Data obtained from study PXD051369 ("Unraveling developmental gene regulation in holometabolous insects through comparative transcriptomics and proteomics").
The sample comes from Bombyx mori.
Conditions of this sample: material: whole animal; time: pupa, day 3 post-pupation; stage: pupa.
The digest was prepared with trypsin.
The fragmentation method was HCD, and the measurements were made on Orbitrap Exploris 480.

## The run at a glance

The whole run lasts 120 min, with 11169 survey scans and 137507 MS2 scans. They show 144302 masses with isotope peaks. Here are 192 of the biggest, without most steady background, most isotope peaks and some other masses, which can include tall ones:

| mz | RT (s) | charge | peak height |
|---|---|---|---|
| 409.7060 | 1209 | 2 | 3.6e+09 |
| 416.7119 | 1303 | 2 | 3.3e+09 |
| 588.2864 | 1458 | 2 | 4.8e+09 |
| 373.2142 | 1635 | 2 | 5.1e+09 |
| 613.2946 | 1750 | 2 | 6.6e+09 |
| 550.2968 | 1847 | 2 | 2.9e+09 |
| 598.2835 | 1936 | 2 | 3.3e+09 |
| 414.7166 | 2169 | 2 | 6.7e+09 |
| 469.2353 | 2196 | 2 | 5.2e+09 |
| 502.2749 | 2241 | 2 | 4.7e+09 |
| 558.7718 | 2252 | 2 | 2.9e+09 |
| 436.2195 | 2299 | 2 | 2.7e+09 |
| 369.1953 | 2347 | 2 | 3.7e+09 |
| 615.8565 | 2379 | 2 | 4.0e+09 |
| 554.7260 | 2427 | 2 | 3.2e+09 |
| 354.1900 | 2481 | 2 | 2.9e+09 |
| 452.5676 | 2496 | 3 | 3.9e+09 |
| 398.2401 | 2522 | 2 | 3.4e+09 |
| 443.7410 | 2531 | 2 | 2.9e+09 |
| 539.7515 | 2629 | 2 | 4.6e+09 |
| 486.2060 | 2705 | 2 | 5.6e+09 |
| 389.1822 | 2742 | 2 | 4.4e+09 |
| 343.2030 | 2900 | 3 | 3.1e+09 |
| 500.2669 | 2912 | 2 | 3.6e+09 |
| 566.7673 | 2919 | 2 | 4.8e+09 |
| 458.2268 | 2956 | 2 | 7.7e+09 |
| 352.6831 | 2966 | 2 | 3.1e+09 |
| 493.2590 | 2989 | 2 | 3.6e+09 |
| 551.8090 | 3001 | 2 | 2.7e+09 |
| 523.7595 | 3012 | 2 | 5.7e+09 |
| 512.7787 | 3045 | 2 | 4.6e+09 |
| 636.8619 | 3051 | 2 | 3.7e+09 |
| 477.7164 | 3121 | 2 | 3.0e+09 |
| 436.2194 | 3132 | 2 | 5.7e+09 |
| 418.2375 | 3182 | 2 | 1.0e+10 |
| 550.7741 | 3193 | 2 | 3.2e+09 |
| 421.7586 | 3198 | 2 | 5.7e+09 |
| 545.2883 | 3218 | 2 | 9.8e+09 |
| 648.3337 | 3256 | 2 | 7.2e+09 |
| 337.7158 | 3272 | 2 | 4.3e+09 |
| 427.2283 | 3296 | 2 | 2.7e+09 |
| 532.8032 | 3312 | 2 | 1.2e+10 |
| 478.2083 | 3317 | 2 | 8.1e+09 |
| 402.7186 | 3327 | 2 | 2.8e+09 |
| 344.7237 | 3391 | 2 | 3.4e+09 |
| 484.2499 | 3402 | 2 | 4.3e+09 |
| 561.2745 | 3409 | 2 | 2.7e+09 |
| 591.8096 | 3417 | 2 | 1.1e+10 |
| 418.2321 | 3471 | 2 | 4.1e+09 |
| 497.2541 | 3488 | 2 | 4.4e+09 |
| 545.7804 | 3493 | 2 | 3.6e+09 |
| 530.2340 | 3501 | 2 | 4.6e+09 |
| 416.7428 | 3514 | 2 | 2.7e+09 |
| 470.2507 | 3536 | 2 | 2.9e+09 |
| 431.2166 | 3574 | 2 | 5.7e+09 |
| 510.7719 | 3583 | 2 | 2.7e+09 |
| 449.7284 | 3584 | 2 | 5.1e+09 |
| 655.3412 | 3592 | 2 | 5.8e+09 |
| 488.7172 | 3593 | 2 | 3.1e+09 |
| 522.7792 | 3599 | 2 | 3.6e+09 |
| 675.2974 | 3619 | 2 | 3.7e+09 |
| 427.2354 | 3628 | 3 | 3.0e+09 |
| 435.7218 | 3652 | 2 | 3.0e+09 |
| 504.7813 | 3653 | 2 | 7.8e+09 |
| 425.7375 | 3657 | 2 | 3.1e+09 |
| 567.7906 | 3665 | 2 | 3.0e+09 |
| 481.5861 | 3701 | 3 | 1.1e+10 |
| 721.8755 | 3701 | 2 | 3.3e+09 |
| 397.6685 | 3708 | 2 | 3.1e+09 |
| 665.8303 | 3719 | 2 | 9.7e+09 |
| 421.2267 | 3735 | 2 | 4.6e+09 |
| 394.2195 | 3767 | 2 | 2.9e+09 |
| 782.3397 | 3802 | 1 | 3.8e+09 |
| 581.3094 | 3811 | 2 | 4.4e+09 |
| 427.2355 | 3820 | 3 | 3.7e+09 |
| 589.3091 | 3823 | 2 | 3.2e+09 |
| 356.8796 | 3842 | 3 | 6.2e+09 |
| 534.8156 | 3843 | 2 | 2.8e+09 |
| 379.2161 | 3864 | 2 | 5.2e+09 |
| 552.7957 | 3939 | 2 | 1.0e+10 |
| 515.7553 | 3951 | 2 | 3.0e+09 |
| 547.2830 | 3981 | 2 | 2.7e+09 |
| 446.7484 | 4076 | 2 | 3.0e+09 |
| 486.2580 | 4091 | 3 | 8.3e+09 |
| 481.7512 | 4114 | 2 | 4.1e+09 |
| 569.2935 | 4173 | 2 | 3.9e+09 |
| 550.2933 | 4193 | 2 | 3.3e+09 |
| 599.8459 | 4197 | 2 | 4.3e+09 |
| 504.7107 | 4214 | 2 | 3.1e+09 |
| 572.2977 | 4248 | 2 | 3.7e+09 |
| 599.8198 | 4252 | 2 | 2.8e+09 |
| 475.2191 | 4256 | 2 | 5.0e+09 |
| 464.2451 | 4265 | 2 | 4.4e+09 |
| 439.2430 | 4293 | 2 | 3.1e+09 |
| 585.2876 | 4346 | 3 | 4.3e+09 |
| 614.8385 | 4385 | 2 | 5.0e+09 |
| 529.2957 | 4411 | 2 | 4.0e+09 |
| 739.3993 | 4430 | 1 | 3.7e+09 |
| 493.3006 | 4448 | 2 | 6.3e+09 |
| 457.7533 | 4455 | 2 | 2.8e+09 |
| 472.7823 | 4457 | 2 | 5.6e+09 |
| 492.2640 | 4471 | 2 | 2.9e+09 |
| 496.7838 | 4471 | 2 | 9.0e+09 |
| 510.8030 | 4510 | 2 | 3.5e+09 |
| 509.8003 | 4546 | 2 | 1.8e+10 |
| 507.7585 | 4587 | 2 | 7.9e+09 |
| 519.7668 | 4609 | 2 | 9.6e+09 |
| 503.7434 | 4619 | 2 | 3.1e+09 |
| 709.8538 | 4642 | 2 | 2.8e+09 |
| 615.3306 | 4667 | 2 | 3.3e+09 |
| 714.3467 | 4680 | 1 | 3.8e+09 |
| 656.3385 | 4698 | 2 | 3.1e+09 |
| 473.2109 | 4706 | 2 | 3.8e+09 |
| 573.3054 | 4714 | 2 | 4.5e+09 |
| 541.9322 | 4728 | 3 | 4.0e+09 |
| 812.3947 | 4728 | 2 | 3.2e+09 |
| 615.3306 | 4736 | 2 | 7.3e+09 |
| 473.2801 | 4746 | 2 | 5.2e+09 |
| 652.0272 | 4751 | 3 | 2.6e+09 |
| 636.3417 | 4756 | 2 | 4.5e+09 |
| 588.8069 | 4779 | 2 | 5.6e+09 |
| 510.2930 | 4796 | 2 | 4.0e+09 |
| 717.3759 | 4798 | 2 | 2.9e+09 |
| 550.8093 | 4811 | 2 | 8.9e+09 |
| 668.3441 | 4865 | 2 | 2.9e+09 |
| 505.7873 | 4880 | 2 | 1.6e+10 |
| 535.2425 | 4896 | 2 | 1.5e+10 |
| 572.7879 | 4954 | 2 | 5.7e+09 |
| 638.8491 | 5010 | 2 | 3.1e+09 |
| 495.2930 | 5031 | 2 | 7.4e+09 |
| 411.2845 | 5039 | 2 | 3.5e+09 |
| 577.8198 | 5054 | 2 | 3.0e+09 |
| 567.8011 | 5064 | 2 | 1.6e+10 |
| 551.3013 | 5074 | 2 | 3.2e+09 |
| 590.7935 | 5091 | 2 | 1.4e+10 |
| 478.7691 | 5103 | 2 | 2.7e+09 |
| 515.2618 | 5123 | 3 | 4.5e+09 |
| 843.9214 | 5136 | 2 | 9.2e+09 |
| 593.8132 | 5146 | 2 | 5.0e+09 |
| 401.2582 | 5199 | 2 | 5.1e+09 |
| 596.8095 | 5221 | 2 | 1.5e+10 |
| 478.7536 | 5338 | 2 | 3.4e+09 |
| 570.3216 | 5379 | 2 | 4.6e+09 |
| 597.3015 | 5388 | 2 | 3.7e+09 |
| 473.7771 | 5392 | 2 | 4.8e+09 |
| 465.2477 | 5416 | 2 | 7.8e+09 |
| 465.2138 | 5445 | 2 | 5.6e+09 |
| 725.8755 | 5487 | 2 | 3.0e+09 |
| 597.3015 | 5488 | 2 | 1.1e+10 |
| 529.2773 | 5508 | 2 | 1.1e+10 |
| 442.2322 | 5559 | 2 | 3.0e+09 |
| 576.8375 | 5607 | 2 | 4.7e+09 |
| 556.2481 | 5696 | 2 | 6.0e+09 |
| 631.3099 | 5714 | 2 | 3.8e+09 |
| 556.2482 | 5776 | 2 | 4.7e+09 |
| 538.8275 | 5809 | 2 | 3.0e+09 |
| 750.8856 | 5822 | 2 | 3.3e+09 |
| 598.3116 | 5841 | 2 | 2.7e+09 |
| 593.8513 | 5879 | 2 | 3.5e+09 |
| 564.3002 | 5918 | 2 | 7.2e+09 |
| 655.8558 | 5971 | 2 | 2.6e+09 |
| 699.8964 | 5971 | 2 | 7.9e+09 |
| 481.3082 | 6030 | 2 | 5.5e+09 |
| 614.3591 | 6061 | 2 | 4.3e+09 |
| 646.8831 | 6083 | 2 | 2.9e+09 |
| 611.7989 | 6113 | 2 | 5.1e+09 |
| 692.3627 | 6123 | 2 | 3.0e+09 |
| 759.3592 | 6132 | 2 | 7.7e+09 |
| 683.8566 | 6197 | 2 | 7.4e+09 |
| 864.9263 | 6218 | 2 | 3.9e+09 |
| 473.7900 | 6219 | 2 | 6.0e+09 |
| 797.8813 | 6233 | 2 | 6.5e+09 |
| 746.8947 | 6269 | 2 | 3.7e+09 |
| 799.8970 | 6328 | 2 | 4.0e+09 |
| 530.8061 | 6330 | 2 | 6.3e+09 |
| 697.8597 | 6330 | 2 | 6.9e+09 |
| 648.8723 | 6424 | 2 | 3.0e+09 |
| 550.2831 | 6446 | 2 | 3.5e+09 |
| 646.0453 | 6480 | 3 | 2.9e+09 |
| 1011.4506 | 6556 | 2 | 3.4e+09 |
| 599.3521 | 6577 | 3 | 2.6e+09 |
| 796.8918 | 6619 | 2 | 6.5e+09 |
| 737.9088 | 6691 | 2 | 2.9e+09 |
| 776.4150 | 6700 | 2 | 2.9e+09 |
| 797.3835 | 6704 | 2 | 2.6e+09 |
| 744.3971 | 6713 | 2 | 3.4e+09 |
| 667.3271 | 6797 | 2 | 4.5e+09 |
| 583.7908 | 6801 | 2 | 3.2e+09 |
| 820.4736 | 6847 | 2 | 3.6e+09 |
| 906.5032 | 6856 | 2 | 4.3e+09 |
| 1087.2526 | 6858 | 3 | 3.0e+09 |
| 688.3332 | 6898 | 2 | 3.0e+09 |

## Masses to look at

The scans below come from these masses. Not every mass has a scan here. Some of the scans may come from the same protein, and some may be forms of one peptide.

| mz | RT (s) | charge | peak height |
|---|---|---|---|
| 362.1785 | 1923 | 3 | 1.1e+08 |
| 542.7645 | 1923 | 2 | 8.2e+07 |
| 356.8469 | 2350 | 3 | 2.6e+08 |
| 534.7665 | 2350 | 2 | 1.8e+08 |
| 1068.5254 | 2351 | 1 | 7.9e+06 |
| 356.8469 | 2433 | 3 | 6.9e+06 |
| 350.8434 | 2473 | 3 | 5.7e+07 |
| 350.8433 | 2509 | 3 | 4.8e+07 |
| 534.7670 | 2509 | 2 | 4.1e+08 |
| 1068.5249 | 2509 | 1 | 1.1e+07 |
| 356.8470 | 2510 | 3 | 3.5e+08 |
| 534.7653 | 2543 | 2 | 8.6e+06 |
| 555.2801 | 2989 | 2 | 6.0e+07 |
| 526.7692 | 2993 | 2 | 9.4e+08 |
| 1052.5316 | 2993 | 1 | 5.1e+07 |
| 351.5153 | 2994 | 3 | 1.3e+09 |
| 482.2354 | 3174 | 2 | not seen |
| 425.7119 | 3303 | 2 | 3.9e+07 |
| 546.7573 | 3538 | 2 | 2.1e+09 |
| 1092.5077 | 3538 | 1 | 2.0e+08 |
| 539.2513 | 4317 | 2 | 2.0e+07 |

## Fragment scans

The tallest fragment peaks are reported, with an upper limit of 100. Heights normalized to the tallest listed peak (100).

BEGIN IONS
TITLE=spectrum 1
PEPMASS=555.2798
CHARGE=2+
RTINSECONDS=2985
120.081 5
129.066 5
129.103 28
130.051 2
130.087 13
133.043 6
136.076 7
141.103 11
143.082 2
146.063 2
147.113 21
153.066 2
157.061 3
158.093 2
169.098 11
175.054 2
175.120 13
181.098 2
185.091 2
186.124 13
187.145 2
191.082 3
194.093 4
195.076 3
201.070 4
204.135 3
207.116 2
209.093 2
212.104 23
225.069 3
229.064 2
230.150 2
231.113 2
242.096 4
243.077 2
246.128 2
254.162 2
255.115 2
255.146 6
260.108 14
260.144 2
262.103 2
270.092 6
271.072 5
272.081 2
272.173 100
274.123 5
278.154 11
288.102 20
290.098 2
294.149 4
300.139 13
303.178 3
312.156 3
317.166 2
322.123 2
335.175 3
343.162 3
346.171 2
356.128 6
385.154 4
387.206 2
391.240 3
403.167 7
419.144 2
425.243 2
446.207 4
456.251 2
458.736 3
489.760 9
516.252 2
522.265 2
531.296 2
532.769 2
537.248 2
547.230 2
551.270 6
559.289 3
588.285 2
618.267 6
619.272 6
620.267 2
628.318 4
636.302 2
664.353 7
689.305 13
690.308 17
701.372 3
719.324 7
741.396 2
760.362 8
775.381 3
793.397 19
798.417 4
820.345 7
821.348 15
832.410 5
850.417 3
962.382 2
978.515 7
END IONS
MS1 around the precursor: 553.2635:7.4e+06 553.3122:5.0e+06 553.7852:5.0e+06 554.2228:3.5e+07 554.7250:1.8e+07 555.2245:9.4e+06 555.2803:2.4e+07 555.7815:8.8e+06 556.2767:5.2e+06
Identified fragments:
m/z 147.113: y1 +K
m/z 278.154: y2 +M
m/z 391.240: y3 +I
m/z 551.270: y4 +C[Carbamidomethyl]
m/z 664.353: y5 +L
m/z 793.397: y6 +E
m/z 978.515: y7 +K[Carbamidomethyl]
m/z 489.760: y7++
m/z 317.166: b2 +MK[Carbamidomethyl]
m/z 446.207: b3 +E
m/z 559.289: b4 +L
m/z 719.324: b5 +C[Carbamidomethyl]
m/z 832.410: b6 +I
m/z 129.103: y1-H2O
m/z 130.087: y1-NH3
m/z 260.144: y2-H2O
m/z 775.381: y6-H2O
m/z 300.139: b2-NH3
m/z 531.296: a4
m/z 385.154: int(ELC[Carbamidomethyl]-H2O)
m/z 387.206: int(LC[Carbamidomethyl]I)
m/z 403.167: int(ELC[Carbamidomethyl])
m/z 516.252: int(ELC[Carbamidomethyl]I)
m/z 588.285: int(K[Carbamidomethyl]ELC[Carbamidomethyl])
m/z 133.043: imm(C(cam))
Likeliest peptide: MK[Carbamidomethyl]ELC[Carbamidomethyl]IMK
Certainty: leaning
Could also be: none
Source protein: Sex-specific storage-protein 1 (SP1, P09179), if the peptide is right

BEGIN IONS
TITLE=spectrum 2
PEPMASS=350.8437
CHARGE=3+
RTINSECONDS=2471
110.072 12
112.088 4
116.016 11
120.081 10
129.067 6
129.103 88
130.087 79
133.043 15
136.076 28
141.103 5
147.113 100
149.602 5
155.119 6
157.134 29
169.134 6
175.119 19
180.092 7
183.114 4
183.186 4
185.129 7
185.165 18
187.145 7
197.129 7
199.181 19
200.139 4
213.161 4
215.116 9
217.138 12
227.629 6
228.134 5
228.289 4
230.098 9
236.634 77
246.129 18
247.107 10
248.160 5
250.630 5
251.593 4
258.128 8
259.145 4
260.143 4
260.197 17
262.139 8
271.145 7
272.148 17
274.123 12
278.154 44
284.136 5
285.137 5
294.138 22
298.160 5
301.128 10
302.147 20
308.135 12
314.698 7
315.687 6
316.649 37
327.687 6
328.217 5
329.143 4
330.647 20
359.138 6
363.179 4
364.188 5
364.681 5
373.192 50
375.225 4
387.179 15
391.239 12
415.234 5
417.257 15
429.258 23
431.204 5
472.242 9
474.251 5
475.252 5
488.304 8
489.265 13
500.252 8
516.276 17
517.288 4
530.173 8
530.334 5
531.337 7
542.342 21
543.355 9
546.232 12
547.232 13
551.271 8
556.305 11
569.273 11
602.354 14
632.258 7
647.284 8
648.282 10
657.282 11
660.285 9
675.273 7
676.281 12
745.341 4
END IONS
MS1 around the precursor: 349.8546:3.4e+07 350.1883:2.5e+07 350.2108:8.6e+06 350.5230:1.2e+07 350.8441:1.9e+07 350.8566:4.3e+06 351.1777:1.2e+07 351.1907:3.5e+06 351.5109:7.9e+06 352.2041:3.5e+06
Identified fragments:
m/z 147.113: y1 +K
m/z 278.154: y2 +M
m/z 391.239: y3 +I
m/z 551.271: y4 +C[Carbamidomethyl]
m/z 500.252: b4
m/z 250.630: b4++
m/z 660.285: b5 +C[Carbamidomethyl]
m/z 330.647: b5++
m/z 129.103: y1-H2O
m/z 130.087: y1-NH3
m/z 260.143: y2-H2O
m/z 258.128: b2-H2O
m/z 133.043: imm(C(cam))
Likeliest peptide: M[Oxidation]KE[Dehydrated]LC[Carbamidomethyl]IMK
Certainty: fairly confident
Could also be: none
Source protein: Sex-specific storage-protein 1 (SP1, P09179)

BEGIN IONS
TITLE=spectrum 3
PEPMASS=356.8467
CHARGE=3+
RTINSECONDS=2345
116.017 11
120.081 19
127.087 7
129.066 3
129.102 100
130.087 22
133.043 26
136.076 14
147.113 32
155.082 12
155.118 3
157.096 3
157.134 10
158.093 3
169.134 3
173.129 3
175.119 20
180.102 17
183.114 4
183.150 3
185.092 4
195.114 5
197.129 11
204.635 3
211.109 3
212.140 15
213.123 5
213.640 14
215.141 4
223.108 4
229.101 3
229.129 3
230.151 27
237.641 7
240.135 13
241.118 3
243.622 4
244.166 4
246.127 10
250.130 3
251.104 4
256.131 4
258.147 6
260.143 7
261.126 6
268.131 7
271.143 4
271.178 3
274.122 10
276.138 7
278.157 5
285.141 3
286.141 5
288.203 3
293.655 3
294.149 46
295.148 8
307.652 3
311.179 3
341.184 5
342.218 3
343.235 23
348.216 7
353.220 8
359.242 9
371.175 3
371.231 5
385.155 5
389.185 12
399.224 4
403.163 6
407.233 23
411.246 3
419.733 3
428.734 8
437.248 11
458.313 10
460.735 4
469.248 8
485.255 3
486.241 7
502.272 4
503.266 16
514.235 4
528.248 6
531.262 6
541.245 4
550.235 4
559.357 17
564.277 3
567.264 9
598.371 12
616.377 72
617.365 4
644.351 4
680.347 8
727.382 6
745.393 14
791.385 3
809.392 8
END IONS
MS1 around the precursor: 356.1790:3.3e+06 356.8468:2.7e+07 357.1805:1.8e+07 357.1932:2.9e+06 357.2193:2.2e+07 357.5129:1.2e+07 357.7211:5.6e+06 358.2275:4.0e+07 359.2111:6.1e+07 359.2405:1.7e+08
Identified fragments:
m/z 147.113: y1 +K
m/z 294.149: y2 +M[Oxidation]
m/z 407.233: y3 +I
m/z 567.264: y4 +C[Carbamidomethyl]
m/z 680.347: y5 +L
m/z 809.392: y6 +E
m/z 469.248: y7++ +K
m/z 260.143: b2 +MK
m/z 389.185: b3 +E
m/z 502.272: b4 +L
m/z 129.102: y1-H2O
m/z 130.087: y1-NH3
m/z 230.151: y2-CH4SO
m/z 276.138: y2-H2O
m/z 343.235: y3-CH4SO
m/z 503.266: y4-CH4SO
m/z 550.235: y4-NH3
m/z 745.393: y6-CH4SO
m/z 791.385: y6-H2O
m/z 437.248: y7-CH4SO++
m/z 460.735: y7-NH3++
m/z 371.175: b3-H2O
m/z 133.043: imm(C(cam))
Likeliest peptide: MKELC[Carbamidomethyl]IM[Oxidation]K
Certainty: confident
Could also be: none
Source protein: Sex-specific storage-protein 1 (SP1, P09179)

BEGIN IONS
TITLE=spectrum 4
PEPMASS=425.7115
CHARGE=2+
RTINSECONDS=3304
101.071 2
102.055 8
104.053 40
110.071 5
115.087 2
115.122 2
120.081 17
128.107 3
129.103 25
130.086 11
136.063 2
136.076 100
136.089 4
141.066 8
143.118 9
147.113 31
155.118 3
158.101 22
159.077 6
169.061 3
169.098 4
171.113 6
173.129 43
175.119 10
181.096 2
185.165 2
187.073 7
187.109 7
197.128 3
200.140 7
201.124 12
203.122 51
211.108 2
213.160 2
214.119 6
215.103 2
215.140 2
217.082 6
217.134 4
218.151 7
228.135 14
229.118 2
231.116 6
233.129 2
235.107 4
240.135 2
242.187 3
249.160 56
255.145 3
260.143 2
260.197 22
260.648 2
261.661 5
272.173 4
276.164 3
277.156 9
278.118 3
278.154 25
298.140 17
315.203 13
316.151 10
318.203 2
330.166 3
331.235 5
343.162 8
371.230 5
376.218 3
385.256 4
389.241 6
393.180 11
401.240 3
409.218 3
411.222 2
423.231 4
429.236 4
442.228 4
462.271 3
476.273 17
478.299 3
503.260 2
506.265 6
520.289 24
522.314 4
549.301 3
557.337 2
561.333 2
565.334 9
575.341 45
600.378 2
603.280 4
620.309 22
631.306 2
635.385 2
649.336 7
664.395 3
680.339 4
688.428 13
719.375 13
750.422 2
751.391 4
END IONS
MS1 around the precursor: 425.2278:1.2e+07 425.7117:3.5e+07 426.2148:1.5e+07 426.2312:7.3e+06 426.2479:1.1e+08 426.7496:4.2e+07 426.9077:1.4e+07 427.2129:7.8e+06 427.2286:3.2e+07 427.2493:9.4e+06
Identified fragments:
m/z 147.113: y1 +K
m/z 278.154: y2 +M
m/z 393.180: y3 +D
m/z 506.265: y4 +L
m/z 620.309: y5 +N
m/z 719.375: y6 +V
m/z 231.116: b2 +MV
m/z 129.103: y1-H2O
m/z 130.086: y1-NH3
m/z 260.143: y2-H2O
m/z 603.280: y5-NH3
m/z 203.122: a2
m/z 343.162: int(NLD)
m/z 442.228: int(VNLD)
m/z 104.053: imm(M)
Likeliest peptide: MVNLDMK
Certainty: confident
Could also be: none
Source protein: Sex-specific storage-protein 1 (SP1, P09179)

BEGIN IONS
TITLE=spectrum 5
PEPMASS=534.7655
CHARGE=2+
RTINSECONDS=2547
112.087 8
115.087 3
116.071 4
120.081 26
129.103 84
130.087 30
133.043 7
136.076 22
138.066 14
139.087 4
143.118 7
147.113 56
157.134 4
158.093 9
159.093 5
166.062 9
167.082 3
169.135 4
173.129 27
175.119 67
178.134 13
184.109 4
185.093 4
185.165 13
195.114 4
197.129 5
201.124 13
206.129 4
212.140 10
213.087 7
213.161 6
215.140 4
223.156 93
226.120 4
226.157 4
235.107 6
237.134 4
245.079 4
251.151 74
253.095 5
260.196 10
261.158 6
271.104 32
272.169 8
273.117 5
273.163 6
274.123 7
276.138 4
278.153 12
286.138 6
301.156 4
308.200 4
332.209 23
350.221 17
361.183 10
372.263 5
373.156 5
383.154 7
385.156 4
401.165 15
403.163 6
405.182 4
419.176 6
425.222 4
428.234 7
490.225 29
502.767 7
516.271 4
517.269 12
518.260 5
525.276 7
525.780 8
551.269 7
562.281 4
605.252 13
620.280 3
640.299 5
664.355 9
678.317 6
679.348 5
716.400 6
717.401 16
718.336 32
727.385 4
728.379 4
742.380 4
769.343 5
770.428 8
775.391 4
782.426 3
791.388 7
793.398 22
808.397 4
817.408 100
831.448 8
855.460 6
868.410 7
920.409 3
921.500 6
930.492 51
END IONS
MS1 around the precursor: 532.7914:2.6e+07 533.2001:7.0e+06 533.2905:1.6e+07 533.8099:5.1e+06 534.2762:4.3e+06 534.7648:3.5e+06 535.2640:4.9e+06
Against scan 2, the neutral mass is about 18.01 Da heavier. Shared peaks include that scan's y1, y2 and y4. Moved by the same mass: scan 2's b4 to 518.260.
Identified fragments:
m/z 147.113: y1 +K
m/z 278.153: y2 +M
m/z 551.269: y4 +C[Carbamidomethyl]I
m/z 664.355: y5 +L
m/z 793.398: y6 +E
m/z 921.500: y7 +K
m/z 276.138: b2 +M[Oxidation]K
m/z 405.182: b3 +E
m/z 518.260: b4 +L
m/z 791.388: b6 +C[Carbamidomethyl]I
m/z 129.103: y1-H2O
m/z 130.087: y1-NH3
m/z 775.391: y6-H2O
m/z 212.140: b2-CH4SO
m/z 727.385: b6-CH4SO
m/z 502.767: precursor-CH4SO++
m/z 133.043: imm(C(cam))
Likeliest peptide: M[Oxidation]KELC[Carbamidomethyl]IMK
Certainty: fairly confident
Could also be: none
Source protein: Sex-specific storage-protein 1 (SP1, P09179)

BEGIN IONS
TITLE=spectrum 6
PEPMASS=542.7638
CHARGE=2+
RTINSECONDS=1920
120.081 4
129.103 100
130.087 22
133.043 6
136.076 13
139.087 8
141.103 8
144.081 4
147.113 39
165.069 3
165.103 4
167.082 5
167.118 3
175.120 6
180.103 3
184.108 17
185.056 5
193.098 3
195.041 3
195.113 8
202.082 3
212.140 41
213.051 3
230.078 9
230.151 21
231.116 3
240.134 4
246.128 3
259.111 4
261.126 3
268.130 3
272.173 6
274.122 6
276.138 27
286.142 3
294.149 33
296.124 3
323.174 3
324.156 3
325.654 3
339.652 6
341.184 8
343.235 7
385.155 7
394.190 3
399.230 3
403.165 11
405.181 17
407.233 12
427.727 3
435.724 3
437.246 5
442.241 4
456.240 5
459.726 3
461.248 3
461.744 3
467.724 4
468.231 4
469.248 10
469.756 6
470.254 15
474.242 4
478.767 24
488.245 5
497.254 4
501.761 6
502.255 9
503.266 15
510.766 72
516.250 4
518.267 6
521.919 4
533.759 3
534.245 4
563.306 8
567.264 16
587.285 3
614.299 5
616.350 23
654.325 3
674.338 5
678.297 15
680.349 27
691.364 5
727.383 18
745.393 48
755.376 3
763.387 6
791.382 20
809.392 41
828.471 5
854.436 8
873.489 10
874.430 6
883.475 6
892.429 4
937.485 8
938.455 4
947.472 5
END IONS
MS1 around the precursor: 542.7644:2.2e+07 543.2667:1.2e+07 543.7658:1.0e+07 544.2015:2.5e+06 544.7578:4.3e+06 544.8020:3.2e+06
Against scan 3, the neutral mass is about 15.99 Da heavier. Recurring here: that scan's y1, y2, y3, y4, y5, y6 and y7++. Moved by the same mass: that scan's b2 to 276.138, b3 to 405.181, b4 to 518.267.
Identified fragments:
m/z 147.113: y1 +K
m/z 294.149: y2 +M[Oxidation]
m/z 407.233: y3 +I
m/z 567.264: y4 +C[Carbamidomethyl]
m/z 680.349: y5 +L
m/z 809.392: y6 +E
m/z 937.485: y7 +K
m/z 469.248: y7++
m/z 276.138: b2 +M[Oxidation]K
m/z 405.181: b3 +E
m/z 518.267: b4 +L
m/z 678.297: b5 +C[Carbamidomethyl]
m/z 339.652: b5++
m/z 791.382: b6 +I
m/z 129.103: y1-H2O
m/z 130.087: y1-NH3
m/z 230.151: y2-CH4SO
m/z 343.235: y3-CH4SO
m/z 503.266: y4-CH4SO
m/z 616.350: y5-CH4SO
m/z 745.393: y6-CH4SO
m/z 873.489: y7-CH4SO
m/z 437.246: y7-CH4SO++
m/z 212.140: b2-CH4SO
m/z 259.111: b2-NH3
m/z 341.184: b3-CH4SO
m/z 614.299: b5-CH4SO
m/z 727.383: b6-CH4SO
m/z 763.387: a6
m/z 510.766: precursor-CH4SO++
m/z 533.759: precursor-H2O++
m/z 385.155: int(ELC[Carbamidomethyl]-H2O)
m/z 403.165: int(ELC[Carbamidomethyl])
m/z 516.250: int(ELC[Carbamidomethyl]I)
m/z 534.245: int(LC[Carbamidomethyl]IM[Oxidation])
m/z 133.043: imm(C(cam))
Likeliest peptide: M[Oxidation]KELC[Carbamidomethyl]IM[Oxidation]K
Certainty: confident
Could also be: none
Source protein: Sex-specific storage-protein 1 (SP1, P09179)

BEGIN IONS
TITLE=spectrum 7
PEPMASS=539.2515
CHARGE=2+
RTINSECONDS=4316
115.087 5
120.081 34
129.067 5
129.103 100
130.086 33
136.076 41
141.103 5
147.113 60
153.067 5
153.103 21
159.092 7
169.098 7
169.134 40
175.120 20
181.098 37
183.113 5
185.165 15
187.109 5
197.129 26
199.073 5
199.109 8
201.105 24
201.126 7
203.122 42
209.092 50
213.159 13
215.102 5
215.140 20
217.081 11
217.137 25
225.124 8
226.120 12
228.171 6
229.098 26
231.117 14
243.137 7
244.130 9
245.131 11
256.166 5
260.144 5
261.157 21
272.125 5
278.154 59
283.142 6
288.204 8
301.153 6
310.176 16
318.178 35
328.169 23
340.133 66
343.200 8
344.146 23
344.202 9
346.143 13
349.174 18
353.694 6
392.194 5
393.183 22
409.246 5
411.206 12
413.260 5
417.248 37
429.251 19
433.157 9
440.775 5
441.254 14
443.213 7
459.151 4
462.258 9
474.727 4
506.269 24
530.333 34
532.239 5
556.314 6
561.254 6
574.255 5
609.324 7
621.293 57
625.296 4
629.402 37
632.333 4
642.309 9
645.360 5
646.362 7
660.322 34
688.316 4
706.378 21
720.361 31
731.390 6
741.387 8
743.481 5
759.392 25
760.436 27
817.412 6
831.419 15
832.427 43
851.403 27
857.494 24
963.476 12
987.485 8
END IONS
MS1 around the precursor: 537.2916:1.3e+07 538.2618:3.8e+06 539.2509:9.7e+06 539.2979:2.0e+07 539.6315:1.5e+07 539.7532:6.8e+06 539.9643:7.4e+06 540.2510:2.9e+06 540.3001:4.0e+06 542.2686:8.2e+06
Compared with scan 4, the neutral mass is about 227.08 Da heavier. Recurring here: scan 4's y1, y2, y3 and y4.
Identified fragments:
m/z 147.113: y1 +K
m/z 278.154: y2 +M
m/z 393.183: y3 +D
m/z 506.269: y4 +L
m/z 621.293: y5 +N[Deamidated]
m/z 720.361: y6 +V
m/z 851.403: y7 +M
m/z 474.727: y8++ +P
m/z 129.103: y1-H2O
m/z 130.086: y1-NH3
m/z 260.144: y2-H2O
m/z 209.092: b2-H2O
m/z 340.133: b3-H2O
m/z 199.109: a2
m/z 328.169: int(PMV)
m/z 344.146: int(N[Deamidated]LD)
m/z 346.143: int(MVN[Deamidated])
m/z 443.213: int(VN[Deamidated]LD)
Likeliest peptide: EPMVN[Deamidated]LDMK
Certainty: confident
Could also be: none
Source protein: Sex-specific storage-protein 1 (SP1, P09179)

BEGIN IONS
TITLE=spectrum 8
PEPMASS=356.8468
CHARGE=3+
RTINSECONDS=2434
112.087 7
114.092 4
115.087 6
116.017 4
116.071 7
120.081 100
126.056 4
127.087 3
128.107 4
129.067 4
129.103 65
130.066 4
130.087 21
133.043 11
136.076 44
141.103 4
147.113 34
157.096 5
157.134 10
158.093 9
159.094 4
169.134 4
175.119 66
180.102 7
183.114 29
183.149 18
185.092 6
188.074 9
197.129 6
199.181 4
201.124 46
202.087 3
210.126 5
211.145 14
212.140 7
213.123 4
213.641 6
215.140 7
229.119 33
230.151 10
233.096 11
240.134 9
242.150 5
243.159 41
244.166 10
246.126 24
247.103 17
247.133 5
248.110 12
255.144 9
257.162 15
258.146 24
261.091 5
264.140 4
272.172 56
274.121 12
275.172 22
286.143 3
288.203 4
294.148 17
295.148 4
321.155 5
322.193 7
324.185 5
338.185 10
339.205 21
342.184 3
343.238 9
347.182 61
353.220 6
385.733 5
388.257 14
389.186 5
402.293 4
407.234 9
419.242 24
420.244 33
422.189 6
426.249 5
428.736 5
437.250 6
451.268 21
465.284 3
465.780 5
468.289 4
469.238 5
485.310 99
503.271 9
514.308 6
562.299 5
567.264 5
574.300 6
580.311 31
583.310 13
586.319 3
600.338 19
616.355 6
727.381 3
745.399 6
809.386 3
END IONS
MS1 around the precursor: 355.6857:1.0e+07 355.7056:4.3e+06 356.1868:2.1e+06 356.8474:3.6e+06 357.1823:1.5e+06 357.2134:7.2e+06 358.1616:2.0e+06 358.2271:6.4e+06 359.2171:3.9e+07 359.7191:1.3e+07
The same precursor as scan 3. Recurring here: scan 3's b3, y1, y2, y3, y4 and y6.
Identified fragments:
m/z 147.113: y1 +K
m/z 294.148: y2 +M[Oxidation]
m/z 407.234: y3 +I
m/z 567.264: y4 +C[Carbamidomethyl]
m/z 809.386: y6 +EL
m/z 389.186: b3 +MKE
m/z 129.103: y1-H2O
m/z 130.087: y1-NH3
m/z 230.151: y2-CH4SO
m/z 133.043: imm(C(cam))
Likeliest peptide: MKELC[Carbamidomethyl]IM[Oxidation]K
Certainty: fairly confident
Could also be: none
Source protein: Sex-specific storage-protein 1 (SP1, P09179)

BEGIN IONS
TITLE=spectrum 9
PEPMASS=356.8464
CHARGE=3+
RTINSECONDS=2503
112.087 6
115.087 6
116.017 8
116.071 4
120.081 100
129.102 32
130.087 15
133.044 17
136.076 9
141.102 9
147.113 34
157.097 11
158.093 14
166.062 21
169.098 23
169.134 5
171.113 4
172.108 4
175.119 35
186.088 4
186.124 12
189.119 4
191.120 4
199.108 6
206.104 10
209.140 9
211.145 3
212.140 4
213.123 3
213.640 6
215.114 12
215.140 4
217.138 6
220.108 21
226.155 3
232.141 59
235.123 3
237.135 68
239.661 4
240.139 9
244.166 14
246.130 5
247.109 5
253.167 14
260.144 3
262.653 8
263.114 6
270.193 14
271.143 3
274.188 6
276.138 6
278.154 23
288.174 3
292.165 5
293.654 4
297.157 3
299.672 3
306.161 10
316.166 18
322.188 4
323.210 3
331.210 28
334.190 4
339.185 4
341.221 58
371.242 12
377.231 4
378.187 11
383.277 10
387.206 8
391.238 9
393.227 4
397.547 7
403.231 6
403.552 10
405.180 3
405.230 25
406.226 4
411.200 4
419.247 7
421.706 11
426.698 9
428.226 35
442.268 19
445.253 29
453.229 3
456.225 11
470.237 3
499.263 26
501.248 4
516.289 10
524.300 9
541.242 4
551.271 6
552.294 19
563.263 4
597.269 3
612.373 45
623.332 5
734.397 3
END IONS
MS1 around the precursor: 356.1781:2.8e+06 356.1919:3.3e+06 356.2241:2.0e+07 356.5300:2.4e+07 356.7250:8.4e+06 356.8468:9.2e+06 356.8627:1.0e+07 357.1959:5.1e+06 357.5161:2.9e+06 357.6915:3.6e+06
The same neutral mass as scan 5, at another charge. Recurring here: that scan's b2, b3, y1, y2 and y4.
Identified fragments:
m/z 147.113: y1 +K
m/z 278.154: y2 +M
m/z 391.238: y3 +I
m/z 551.271: y4 +C[Carbamidomethyl]
m/z 276.138: b2 +M[Oxidation]K
m/z 405.180: b3 +E
m/z 129.102: y1-H2O
m/z 130.087: y1-NH3
m/z 260.144: y2-H2O
m/z 212.140: b2-CH4SO
m/z 133.044: imm(C(cam))
Likeliest peptide: M[Oxidation]KELC[Carbamidomethyl]IMK
Certainty: fairly confident
Could also be: none
Source protein: Sex-specific storage-protein 1 (SP1, P09179)
Probable co-eluting peptide: VHPAFANVGR (3+, m/z 356.53): y1 175.119, y2 232.141, b2 237.135, y3 331.210, b3 334.190, y4 445.253, y5 516.289, b5 552.294, b6 623.332, y7 734.397

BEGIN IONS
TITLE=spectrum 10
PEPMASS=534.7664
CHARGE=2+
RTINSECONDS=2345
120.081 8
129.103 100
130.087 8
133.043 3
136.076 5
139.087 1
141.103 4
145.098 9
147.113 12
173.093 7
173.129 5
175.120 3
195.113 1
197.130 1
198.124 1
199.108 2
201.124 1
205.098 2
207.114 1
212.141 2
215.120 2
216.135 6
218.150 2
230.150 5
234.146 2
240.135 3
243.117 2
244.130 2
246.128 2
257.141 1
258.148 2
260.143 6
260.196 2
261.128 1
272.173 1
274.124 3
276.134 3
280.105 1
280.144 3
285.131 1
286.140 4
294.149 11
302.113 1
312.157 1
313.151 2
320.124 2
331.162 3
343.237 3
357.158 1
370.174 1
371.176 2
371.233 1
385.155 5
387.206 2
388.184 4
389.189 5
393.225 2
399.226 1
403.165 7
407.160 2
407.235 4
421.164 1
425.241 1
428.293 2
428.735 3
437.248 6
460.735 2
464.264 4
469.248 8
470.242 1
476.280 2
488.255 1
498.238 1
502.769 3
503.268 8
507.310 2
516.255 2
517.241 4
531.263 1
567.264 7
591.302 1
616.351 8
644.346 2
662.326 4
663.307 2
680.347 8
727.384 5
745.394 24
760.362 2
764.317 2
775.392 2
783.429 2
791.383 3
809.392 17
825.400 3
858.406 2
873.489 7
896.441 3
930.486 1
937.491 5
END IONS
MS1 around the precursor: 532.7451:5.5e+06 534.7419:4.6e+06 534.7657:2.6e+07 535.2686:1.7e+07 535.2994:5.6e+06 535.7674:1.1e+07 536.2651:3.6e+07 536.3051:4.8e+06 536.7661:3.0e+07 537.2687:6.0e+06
The same neutral mass as scan 3, in a different charge state and at about the same time. Recurring here: that scan's b3, y1, y2, y3, y4, y5, y6 and y7++.
Identified fragments:
m/z 147.113: y1 +K
m/z 294.149: y2 +M[Oxidation]
m/z 407.235: y3 +I
m/z 567.264: y4 +C[Carbamidomethyl]
m/z 680.347: y5 +L
m/z 809.392: y6 +E
m/z 937.491: y7 +K
m/z 469.248: y7++
m/z 260.143: b2 +MK
m/z 389.189: b3 +E
m/z 775.392: b6 +LC[Carbamidomethyl]I
m/z 129.103: y1-H2O
m/z 130.087: y1-NH3
m/z 230.150: y2-CH4SO
m/z 343.237: y3-CH4SO
m/z 503.268: y4-CH4SO
m/z 616.351: y5-CH4SO
m/z 745.394: y6-CH4SO
m/z 791.383: y6-H2O
m/z 873.489: y7-CH4SO
m/z 437.248: y7-CH4SO++
m/z 460.735: y7-NH3++
m/z 243.117: b2-NH3
m/z 371.176: b3-H2O
m/z 502.769: precursor-CH4SO++
m/z 371.233: int(KEL)
m/z 385.155: int(ELC[Carbamidomethyl]-H2O)
m/z 387.206: int(LC[Carbamidomethyl]I)
m/z 403.165: int(ELC[Carbamidomethyl])
m/z 531.263: int(KELC[Carbamidomethyl])
m/z 133.043: imm(C(cam))
Likeliest peptide: MKELC[Carbamidomethyl]IM[Oxidation]K
Certainty: confident
Could also be: none
Source protein: Sex-specific storage-protein 1 (SP1, P09179)

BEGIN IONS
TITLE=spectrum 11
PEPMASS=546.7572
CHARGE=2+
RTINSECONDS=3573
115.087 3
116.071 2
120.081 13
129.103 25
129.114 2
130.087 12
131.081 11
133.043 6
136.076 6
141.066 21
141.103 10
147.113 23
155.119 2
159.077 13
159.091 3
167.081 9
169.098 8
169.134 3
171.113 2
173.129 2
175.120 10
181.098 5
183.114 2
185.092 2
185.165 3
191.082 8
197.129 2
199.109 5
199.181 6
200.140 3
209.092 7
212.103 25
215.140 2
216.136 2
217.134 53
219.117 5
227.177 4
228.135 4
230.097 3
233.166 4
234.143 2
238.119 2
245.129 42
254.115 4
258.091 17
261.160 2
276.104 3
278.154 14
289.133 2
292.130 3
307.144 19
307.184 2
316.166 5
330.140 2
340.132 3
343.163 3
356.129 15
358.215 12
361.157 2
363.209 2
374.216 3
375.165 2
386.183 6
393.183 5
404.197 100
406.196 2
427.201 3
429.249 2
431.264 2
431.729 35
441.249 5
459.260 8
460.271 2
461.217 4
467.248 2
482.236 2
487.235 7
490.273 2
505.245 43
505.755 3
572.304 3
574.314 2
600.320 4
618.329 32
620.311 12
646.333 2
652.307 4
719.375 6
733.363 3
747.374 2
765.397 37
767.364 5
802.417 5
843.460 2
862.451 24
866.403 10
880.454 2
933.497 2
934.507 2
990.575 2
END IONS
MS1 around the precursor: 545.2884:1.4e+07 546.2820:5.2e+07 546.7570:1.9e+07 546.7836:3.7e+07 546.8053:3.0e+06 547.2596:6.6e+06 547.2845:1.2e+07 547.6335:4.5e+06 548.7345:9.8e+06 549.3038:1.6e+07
Against scan 7, this peptide measures about 15.01 Da heavier. Recurring here: that scan's y1, y2 and y3. Moved by the same mass, divided by the ion's charge: scan 7's y7 to 866.403, y8++ to 482.236.
Identified fragments:
m/z 147.113: y1 +K
m/z 278.154: y2 +M
m/z 393.183: y3 +D
m/z 620.311: y5 +NL
m/z 719.375: y6 +V
m/z 866.403: y7 +M[Oxidation]
m/z 482.236: y8++ +P
m/z 129.103: y1-H2O
m/z 130.087: y1-NH3
m/z 375.165: y3-H2O
m/z 802.417: y7-CH4SO
m/z 209.092: b2-H2O
m/z 356.129: b3-H2O
m/z 199.109: a2
Likeliest peptide: EPM[Oxidation]VNLDMK
Certainty: fairly confident
Could also be: none
Source protein: Sex-specific storage-protein 1 (SP1, P09179)

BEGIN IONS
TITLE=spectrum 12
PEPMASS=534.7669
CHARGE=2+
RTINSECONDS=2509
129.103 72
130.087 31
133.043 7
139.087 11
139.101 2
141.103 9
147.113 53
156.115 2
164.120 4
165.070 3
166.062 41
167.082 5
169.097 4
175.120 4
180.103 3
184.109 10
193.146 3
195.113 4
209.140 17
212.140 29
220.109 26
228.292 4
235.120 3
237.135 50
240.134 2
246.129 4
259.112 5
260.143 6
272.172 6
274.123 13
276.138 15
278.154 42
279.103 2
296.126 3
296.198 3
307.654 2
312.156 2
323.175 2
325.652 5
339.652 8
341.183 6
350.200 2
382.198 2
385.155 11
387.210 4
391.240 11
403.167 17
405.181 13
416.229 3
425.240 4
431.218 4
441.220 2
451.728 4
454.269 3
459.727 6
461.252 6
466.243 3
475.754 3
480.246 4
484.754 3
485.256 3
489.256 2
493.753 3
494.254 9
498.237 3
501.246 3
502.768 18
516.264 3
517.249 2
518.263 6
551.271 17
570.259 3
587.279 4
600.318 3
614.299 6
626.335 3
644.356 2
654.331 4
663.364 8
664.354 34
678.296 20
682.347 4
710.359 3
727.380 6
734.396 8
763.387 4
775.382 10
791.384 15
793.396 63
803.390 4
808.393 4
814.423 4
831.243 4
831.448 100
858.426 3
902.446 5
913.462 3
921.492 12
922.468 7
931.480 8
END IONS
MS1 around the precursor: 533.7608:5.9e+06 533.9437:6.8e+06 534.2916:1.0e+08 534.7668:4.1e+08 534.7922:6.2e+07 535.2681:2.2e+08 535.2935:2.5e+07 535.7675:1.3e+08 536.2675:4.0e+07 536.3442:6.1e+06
The same neutral mass as scan 9, in a different charge state and at about the same time. Recurring here: that scan's b2, b3, y1, y2, y3 and y4.
Identified fragments:
m/z 147.113: y1 +K
m/z 278.154: y2 +M
m/z 391.240: y3 +I
m/z 551.271: y4 +C[Carbamidomethyl]
m/z 664.354: y5 +L
m/z 793.396: y6 +E
m/z 921.492: y7 +K
m/z 461.252: y7++
m/z 276.138: b2 +M[Oxidation]K
m/z 405.181: b3 +E
m/z 518.263: b4 +L
m/z 678.296: b5 +C[Carbamidomethyl]
m/z 339.652: b5++
m/z 791.384: b6 +I
m/z 129.103: y1-H2O
m/z 130.087: y1-NH3
m/z 260.143: y2-H2O
m/z 775.382: y6-H2O
m/z 212.140: b2-CH4SO
m/z 259.112: b2-NH3
m/z 341.183: b3-CH4SO
m/z 454.269: b4-CH4SO
m/z 614.299: b5-CH4SO
m/z 727.380: b6-CH4SO
m/z 858.426: b7-CH4SO
m/z 763.387: a6
m/z 502.768: precursor-CH4SO++
m/z 385.155: int(ELC[Carbamidomethyl]-H2O)
m/z 403.167: int(ELC[Carbamidomethyl])
m/z 133.043: imm(C(cam))
Likeliest peptide: M[Oxidation]KELC[Carbamidomethyl]IMK
Certainty: confident
Could also be: none
Source protein: Sex-specific storage-protein 1 (SP1, P09179)

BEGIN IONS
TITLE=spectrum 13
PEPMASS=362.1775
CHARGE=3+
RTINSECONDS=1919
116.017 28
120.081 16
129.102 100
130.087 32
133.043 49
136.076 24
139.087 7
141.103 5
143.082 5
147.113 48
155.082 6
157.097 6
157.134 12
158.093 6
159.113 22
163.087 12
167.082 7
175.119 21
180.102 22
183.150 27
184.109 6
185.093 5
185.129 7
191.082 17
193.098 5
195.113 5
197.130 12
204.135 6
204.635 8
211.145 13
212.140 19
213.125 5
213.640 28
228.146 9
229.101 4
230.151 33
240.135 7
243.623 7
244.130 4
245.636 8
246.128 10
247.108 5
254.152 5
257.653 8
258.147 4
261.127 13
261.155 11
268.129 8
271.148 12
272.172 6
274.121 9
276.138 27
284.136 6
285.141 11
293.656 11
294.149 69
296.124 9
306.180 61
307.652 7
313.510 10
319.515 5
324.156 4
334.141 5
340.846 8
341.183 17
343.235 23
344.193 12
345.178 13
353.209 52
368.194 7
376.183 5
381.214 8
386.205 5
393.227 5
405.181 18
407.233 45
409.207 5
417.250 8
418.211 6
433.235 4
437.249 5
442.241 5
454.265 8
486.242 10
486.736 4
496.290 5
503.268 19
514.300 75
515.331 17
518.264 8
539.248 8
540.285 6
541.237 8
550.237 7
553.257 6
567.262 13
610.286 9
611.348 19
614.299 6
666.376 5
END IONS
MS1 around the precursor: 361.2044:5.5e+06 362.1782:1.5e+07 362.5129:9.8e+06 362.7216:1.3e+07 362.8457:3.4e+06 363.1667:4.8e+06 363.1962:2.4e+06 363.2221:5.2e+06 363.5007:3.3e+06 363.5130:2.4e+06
Same neutral mass as scan 6, in a different charge state and at about the same time. The peaks in common include that scan's b2, b3, b4, y1, y2, y3 and y4.
Identified fragments:
m/z 147.113: y1 +K
m/z 294.149: y2 +M[Oxidation]
m/z 407.233: y3 +I
m/z 567.262: y4 +C[Carbamidomethyl]
m/z 284.136: y4++
m/z 276.138: b2 +M[Oxidation]K
m/z 405.181: b3 +E
m/z 518.264: b4 +L
m/z 129.102: y1-H2O
m/z 130.087: y1-NH3
m/z 230.151: y2-CH4SO
m/z 343.235: y3-CH4SO
m/z 503.268: y4-CH4SO
m/z 550.237: y4-NH3
m/z 212.140: b2-CH4SO
m/z 341.183: b3-CH4SO
m/z 454.265: b4-CH4SO
m/z 614.299: b5-CH4SO
m/z 340.846: precursor-CH4SO+++
m/z 133.043: imm(C(cam))
Likeliest peptide: M[Oxidation]KELC[Carbamidomethyl]IM[Oxidation]K
Certainty: confident
Could also be: none
Source protein: Sex-specific storage-protein 1 (SP1, P09179)

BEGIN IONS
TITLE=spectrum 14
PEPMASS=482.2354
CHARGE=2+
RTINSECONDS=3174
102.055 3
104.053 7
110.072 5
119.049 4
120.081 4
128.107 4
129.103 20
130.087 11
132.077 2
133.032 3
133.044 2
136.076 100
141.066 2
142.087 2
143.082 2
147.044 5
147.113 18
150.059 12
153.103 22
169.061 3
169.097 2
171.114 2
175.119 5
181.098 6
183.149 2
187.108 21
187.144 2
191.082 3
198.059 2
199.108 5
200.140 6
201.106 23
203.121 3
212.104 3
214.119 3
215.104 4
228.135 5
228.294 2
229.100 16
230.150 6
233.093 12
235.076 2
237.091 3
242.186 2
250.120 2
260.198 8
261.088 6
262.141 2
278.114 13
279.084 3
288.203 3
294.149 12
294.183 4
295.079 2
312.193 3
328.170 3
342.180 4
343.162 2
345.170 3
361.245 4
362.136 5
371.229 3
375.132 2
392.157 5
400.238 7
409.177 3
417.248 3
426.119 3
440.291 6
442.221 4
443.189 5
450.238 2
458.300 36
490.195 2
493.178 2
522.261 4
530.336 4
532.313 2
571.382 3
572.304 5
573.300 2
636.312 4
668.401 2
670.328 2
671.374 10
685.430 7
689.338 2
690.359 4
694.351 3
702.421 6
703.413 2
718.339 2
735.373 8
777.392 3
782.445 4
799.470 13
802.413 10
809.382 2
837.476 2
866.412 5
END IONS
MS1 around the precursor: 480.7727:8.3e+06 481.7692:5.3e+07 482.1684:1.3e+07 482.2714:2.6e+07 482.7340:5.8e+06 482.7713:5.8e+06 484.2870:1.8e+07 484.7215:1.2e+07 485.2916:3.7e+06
Identified fragments:
m/z 147.113: y1 +K
m/z 294.149: y2 +M[Oxidation]
m/z 409.177: y3 +D
m/z 522.261: y4 +L
m/z 636.312: y5 +N
m/z 735.373: y6 +V
m/z 866.412: y7 +M
m/z 229.100: b2 +PM
m/z 328.170: b3 +V
m/z 442.221: b4 +N
m/z 670.328: b6 +LD
m/z 129.103: y1-H2O
m/z 130.087: y1-NH3
m/z 230.150: y2-CH4SO
m/z 572.304: y5-CH4SO
m/z 671.374: y6-CH4SO
m/z 718.339: y6-NH3
m/z 802.413: y7-CH4SO
m/z 201.106: a2
m/z 450.238: precursor-CH4SO++
m/z 104.053: imm(M)
Likeliest peptide: PMVNLDM[Oxidation]K
Certainty: confident
Could also be: none
Source protein: Sex-specific storage-protein 1 (SP1, P09179)

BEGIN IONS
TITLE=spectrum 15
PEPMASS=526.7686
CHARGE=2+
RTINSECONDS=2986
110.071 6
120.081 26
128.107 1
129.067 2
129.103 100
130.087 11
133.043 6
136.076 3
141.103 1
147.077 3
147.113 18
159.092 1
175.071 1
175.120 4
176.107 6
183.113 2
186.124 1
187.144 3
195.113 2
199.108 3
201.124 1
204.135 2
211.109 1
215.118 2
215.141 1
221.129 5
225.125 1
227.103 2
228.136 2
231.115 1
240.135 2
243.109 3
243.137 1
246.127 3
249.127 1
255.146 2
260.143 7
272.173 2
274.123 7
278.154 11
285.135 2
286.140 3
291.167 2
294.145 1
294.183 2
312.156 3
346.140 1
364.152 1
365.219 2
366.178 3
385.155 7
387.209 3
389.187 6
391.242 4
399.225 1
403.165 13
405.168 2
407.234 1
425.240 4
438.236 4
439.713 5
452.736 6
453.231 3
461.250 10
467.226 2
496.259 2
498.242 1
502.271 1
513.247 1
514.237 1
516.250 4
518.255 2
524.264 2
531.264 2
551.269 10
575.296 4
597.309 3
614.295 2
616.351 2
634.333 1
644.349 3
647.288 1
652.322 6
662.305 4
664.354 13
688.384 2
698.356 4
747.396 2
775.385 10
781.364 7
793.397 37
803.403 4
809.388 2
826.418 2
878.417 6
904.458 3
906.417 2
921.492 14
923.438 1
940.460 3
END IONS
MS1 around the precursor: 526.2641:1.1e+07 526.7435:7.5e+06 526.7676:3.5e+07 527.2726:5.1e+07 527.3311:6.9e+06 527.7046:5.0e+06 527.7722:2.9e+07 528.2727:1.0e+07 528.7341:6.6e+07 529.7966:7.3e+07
Relative to scan 5, the neutral mass is about 15.99 Da lighter. The peaks in common include scan 5's y1, y2, y4, y5, y6 and y7. Moved by the same mass: scan 5's b2 to 260.143, b3 to 389.187, b4 to 502.271, b6 to 775.385.
Identified fragments:
m/z 147.113: y1 +K
m/z 278.154: y2 +M
m/z 391.242: y3 +I
m/z 551.269: y4 +C[Carbamidomethyl]
m/z 664.354: y5 +L
m/z 793.397: y6 +E
m/z 921.492: y7 +K
m/z 461.250: y7++
m/z 260.143: b2 +MK
m/z 389.187: b3 +E
m/z 502.271: b4 +L
m/z 662.305: b5 +C[Carbamidomethyl]
m/z 775.385: b6 +I
m/z 129.103: y1-H2O
m/z 130.087: y1-NH3
m/z 904.458: y7-NH3
m/z 452.736: y7-NH3++
m/z 747.396: a6
m/z 518.255: precursor-NH3++
m/z 385.155: int(ELC[Carbamidomethyl]-H2O)
m/z 387.209: int(LC[Carbamidomethyl]I)
m/z 403.165: int(ELC[Carbamidomethyl])
m/z 516.250: int(ELC[Carbamidomethyl]I)
m/z 531.264: int(KELC[Carbamidomethyl])
m/z 133.043: imm(C(cam))
Likeliest peptide: MKELC[Carbamidomethyl]IMK
Certainty: confident
Could also be: none
Source protein: Sex-specific storage-protein 1 (SP1, P09179)
Probable co-eluting peptide: SSPEQYWR (2+, m/z 526.74): b2 175.071, y1 175.120, y3 524.264, y4 652.322, y5 781.364, y6 878.417

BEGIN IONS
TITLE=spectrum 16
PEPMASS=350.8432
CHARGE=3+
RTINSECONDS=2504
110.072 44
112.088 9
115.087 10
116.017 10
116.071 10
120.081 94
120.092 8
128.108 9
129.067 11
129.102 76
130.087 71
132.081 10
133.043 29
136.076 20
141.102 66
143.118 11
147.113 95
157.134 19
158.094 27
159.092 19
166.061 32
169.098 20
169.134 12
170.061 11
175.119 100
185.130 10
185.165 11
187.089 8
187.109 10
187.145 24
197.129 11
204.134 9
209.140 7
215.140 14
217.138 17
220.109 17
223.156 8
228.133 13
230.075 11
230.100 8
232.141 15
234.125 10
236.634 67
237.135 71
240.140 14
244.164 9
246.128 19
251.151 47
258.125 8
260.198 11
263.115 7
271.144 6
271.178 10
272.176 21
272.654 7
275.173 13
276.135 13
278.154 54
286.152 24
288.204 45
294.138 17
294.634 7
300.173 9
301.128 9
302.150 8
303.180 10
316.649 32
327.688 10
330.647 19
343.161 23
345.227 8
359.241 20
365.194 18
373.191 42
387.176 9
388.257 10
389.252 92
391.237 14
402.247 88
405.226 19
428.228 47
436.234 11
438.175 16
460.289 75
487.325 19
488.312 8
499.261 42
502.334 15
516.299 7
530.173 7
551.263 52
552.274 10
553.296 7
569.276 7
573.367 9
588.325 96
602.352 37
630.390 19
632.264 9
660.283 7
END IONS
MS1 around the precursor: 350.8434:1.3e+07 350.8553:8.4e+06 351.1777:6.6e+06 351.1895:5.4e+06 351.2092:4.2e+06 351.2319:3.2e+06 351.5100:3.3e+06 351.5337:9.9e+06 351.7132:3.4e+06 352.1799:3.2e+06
Identified fragments:
m/z 147.113: y1 +K
m/z 278.154: y2 +M
m/z 391.237: y3 +I
m/z 551.263: y4 +C[Carbamidomethyl]
m/z 276.135: b2 +M[Oxidation]K
m/z 387.176: b3 +E[Dehydrated]
m/z 660.283: b5 +LC[Carbamidomethyl]
m/z 330.647: b5++
m/z 129.102: y1-H2O
m/z 130.087: y1-NH3
m/z 258.125: b2-H2O
m/z 133.043: imm(C(cam))
Likeliest peptide: M[Oxidation]KE[Dehydrated]LC[Carbamidomethyl]IMK
Certainty: tentative
Could also be: none
Source protein: Sex-specific storage-protein 1 (SP1, P09179), if the peptide is right

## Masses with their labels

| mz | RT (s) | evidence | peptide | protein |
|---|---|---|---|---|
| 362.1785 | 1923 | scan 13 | M[Oxidation]KELC[Carbamidomethyl]IM[Oxidation]K | SP1 |
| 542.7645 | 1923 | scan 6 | M[Oxidation]KELC[Carbamidomethyl]IM[Oxidation]K | SP1 |
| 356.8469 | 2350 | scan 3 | MKELC[Carbamidomethyl]IM[Oxidation]K | SP1 |
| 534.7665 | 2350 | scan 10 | MKELC[Carbamidomethyl]IM[Oxidation]K | SP1 |
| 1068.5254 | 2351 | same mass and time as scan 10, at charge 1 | MKELC[Carbamidomethyl]IM[Oxidation]K | SP1 |
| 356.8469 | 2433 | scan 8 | MKELC[Carbamidomethyl]IM[Oxidation]K | SP1 |
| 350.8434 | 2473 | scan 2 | M[Oxidation]KE[Dehydrated]LC[Carbamidomethyl]IMK | SP1 |
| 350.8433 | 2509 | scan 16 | M[Oxidation]KE[Dehydrated]LC[Carbamidomethyl]IMK (only a guess) | SP1, if the peptide is right |
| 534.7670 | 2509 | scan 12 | M[Oxidation]KELC[Carbamidomethyl]IMK | SP1 |
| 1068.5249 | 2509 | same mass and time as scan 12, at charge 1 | M[Oxidation]KELC[Carbamidomethyl]IMK | SP1 |
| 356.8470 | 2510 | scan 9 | M[Oxidation]KELC[Carbamidomethyl]IMK | SP1 |
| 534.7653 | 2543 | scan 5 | M[Oxidation]KELC[Carbamidomethyl]IMK | SP1 |
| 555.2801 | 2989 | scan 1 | MK[Carbamidomethyl]ELC[Carbamidomethyl]IMK (uncertain) | SP1, if the peptide is right |
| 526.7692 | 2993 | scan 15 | MKELC[Carbamidomethyl]IMK | SP1 |
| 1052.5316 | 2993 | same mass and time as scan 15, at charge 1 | MKELC[Carbamidomethyl]IMK | SP1 |
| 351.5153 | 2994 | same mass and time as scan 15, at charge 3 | MKELC[Carbamidomethyl]IMK | SP1 |
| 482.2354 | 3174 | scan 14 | PMVNLDM[Oxidation]K | SP1 |
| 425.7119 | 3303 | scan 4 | MVNLDMK | SP1 |
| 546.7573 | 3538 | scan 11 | EPM[Oxidation]VNLDMK | SP1 |
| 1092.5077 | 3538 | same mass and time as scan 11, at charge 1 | EPM[Oxidation]VNLDMK | SP1 |
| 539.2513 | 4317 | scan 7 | EPMVN[Deamidated]LDMK | SP1 |

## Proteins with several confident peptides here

- Scans 2, 3, 4, 5, 6, 7, 8, 9, 10, 11, 12, 13, 14 and 15: 4 peptides of Sex-specific storage-protein 1 (SP1, P09179). These scans cover residues 30-46 of its 747 residues. Scans 1 and 16 may belong here too.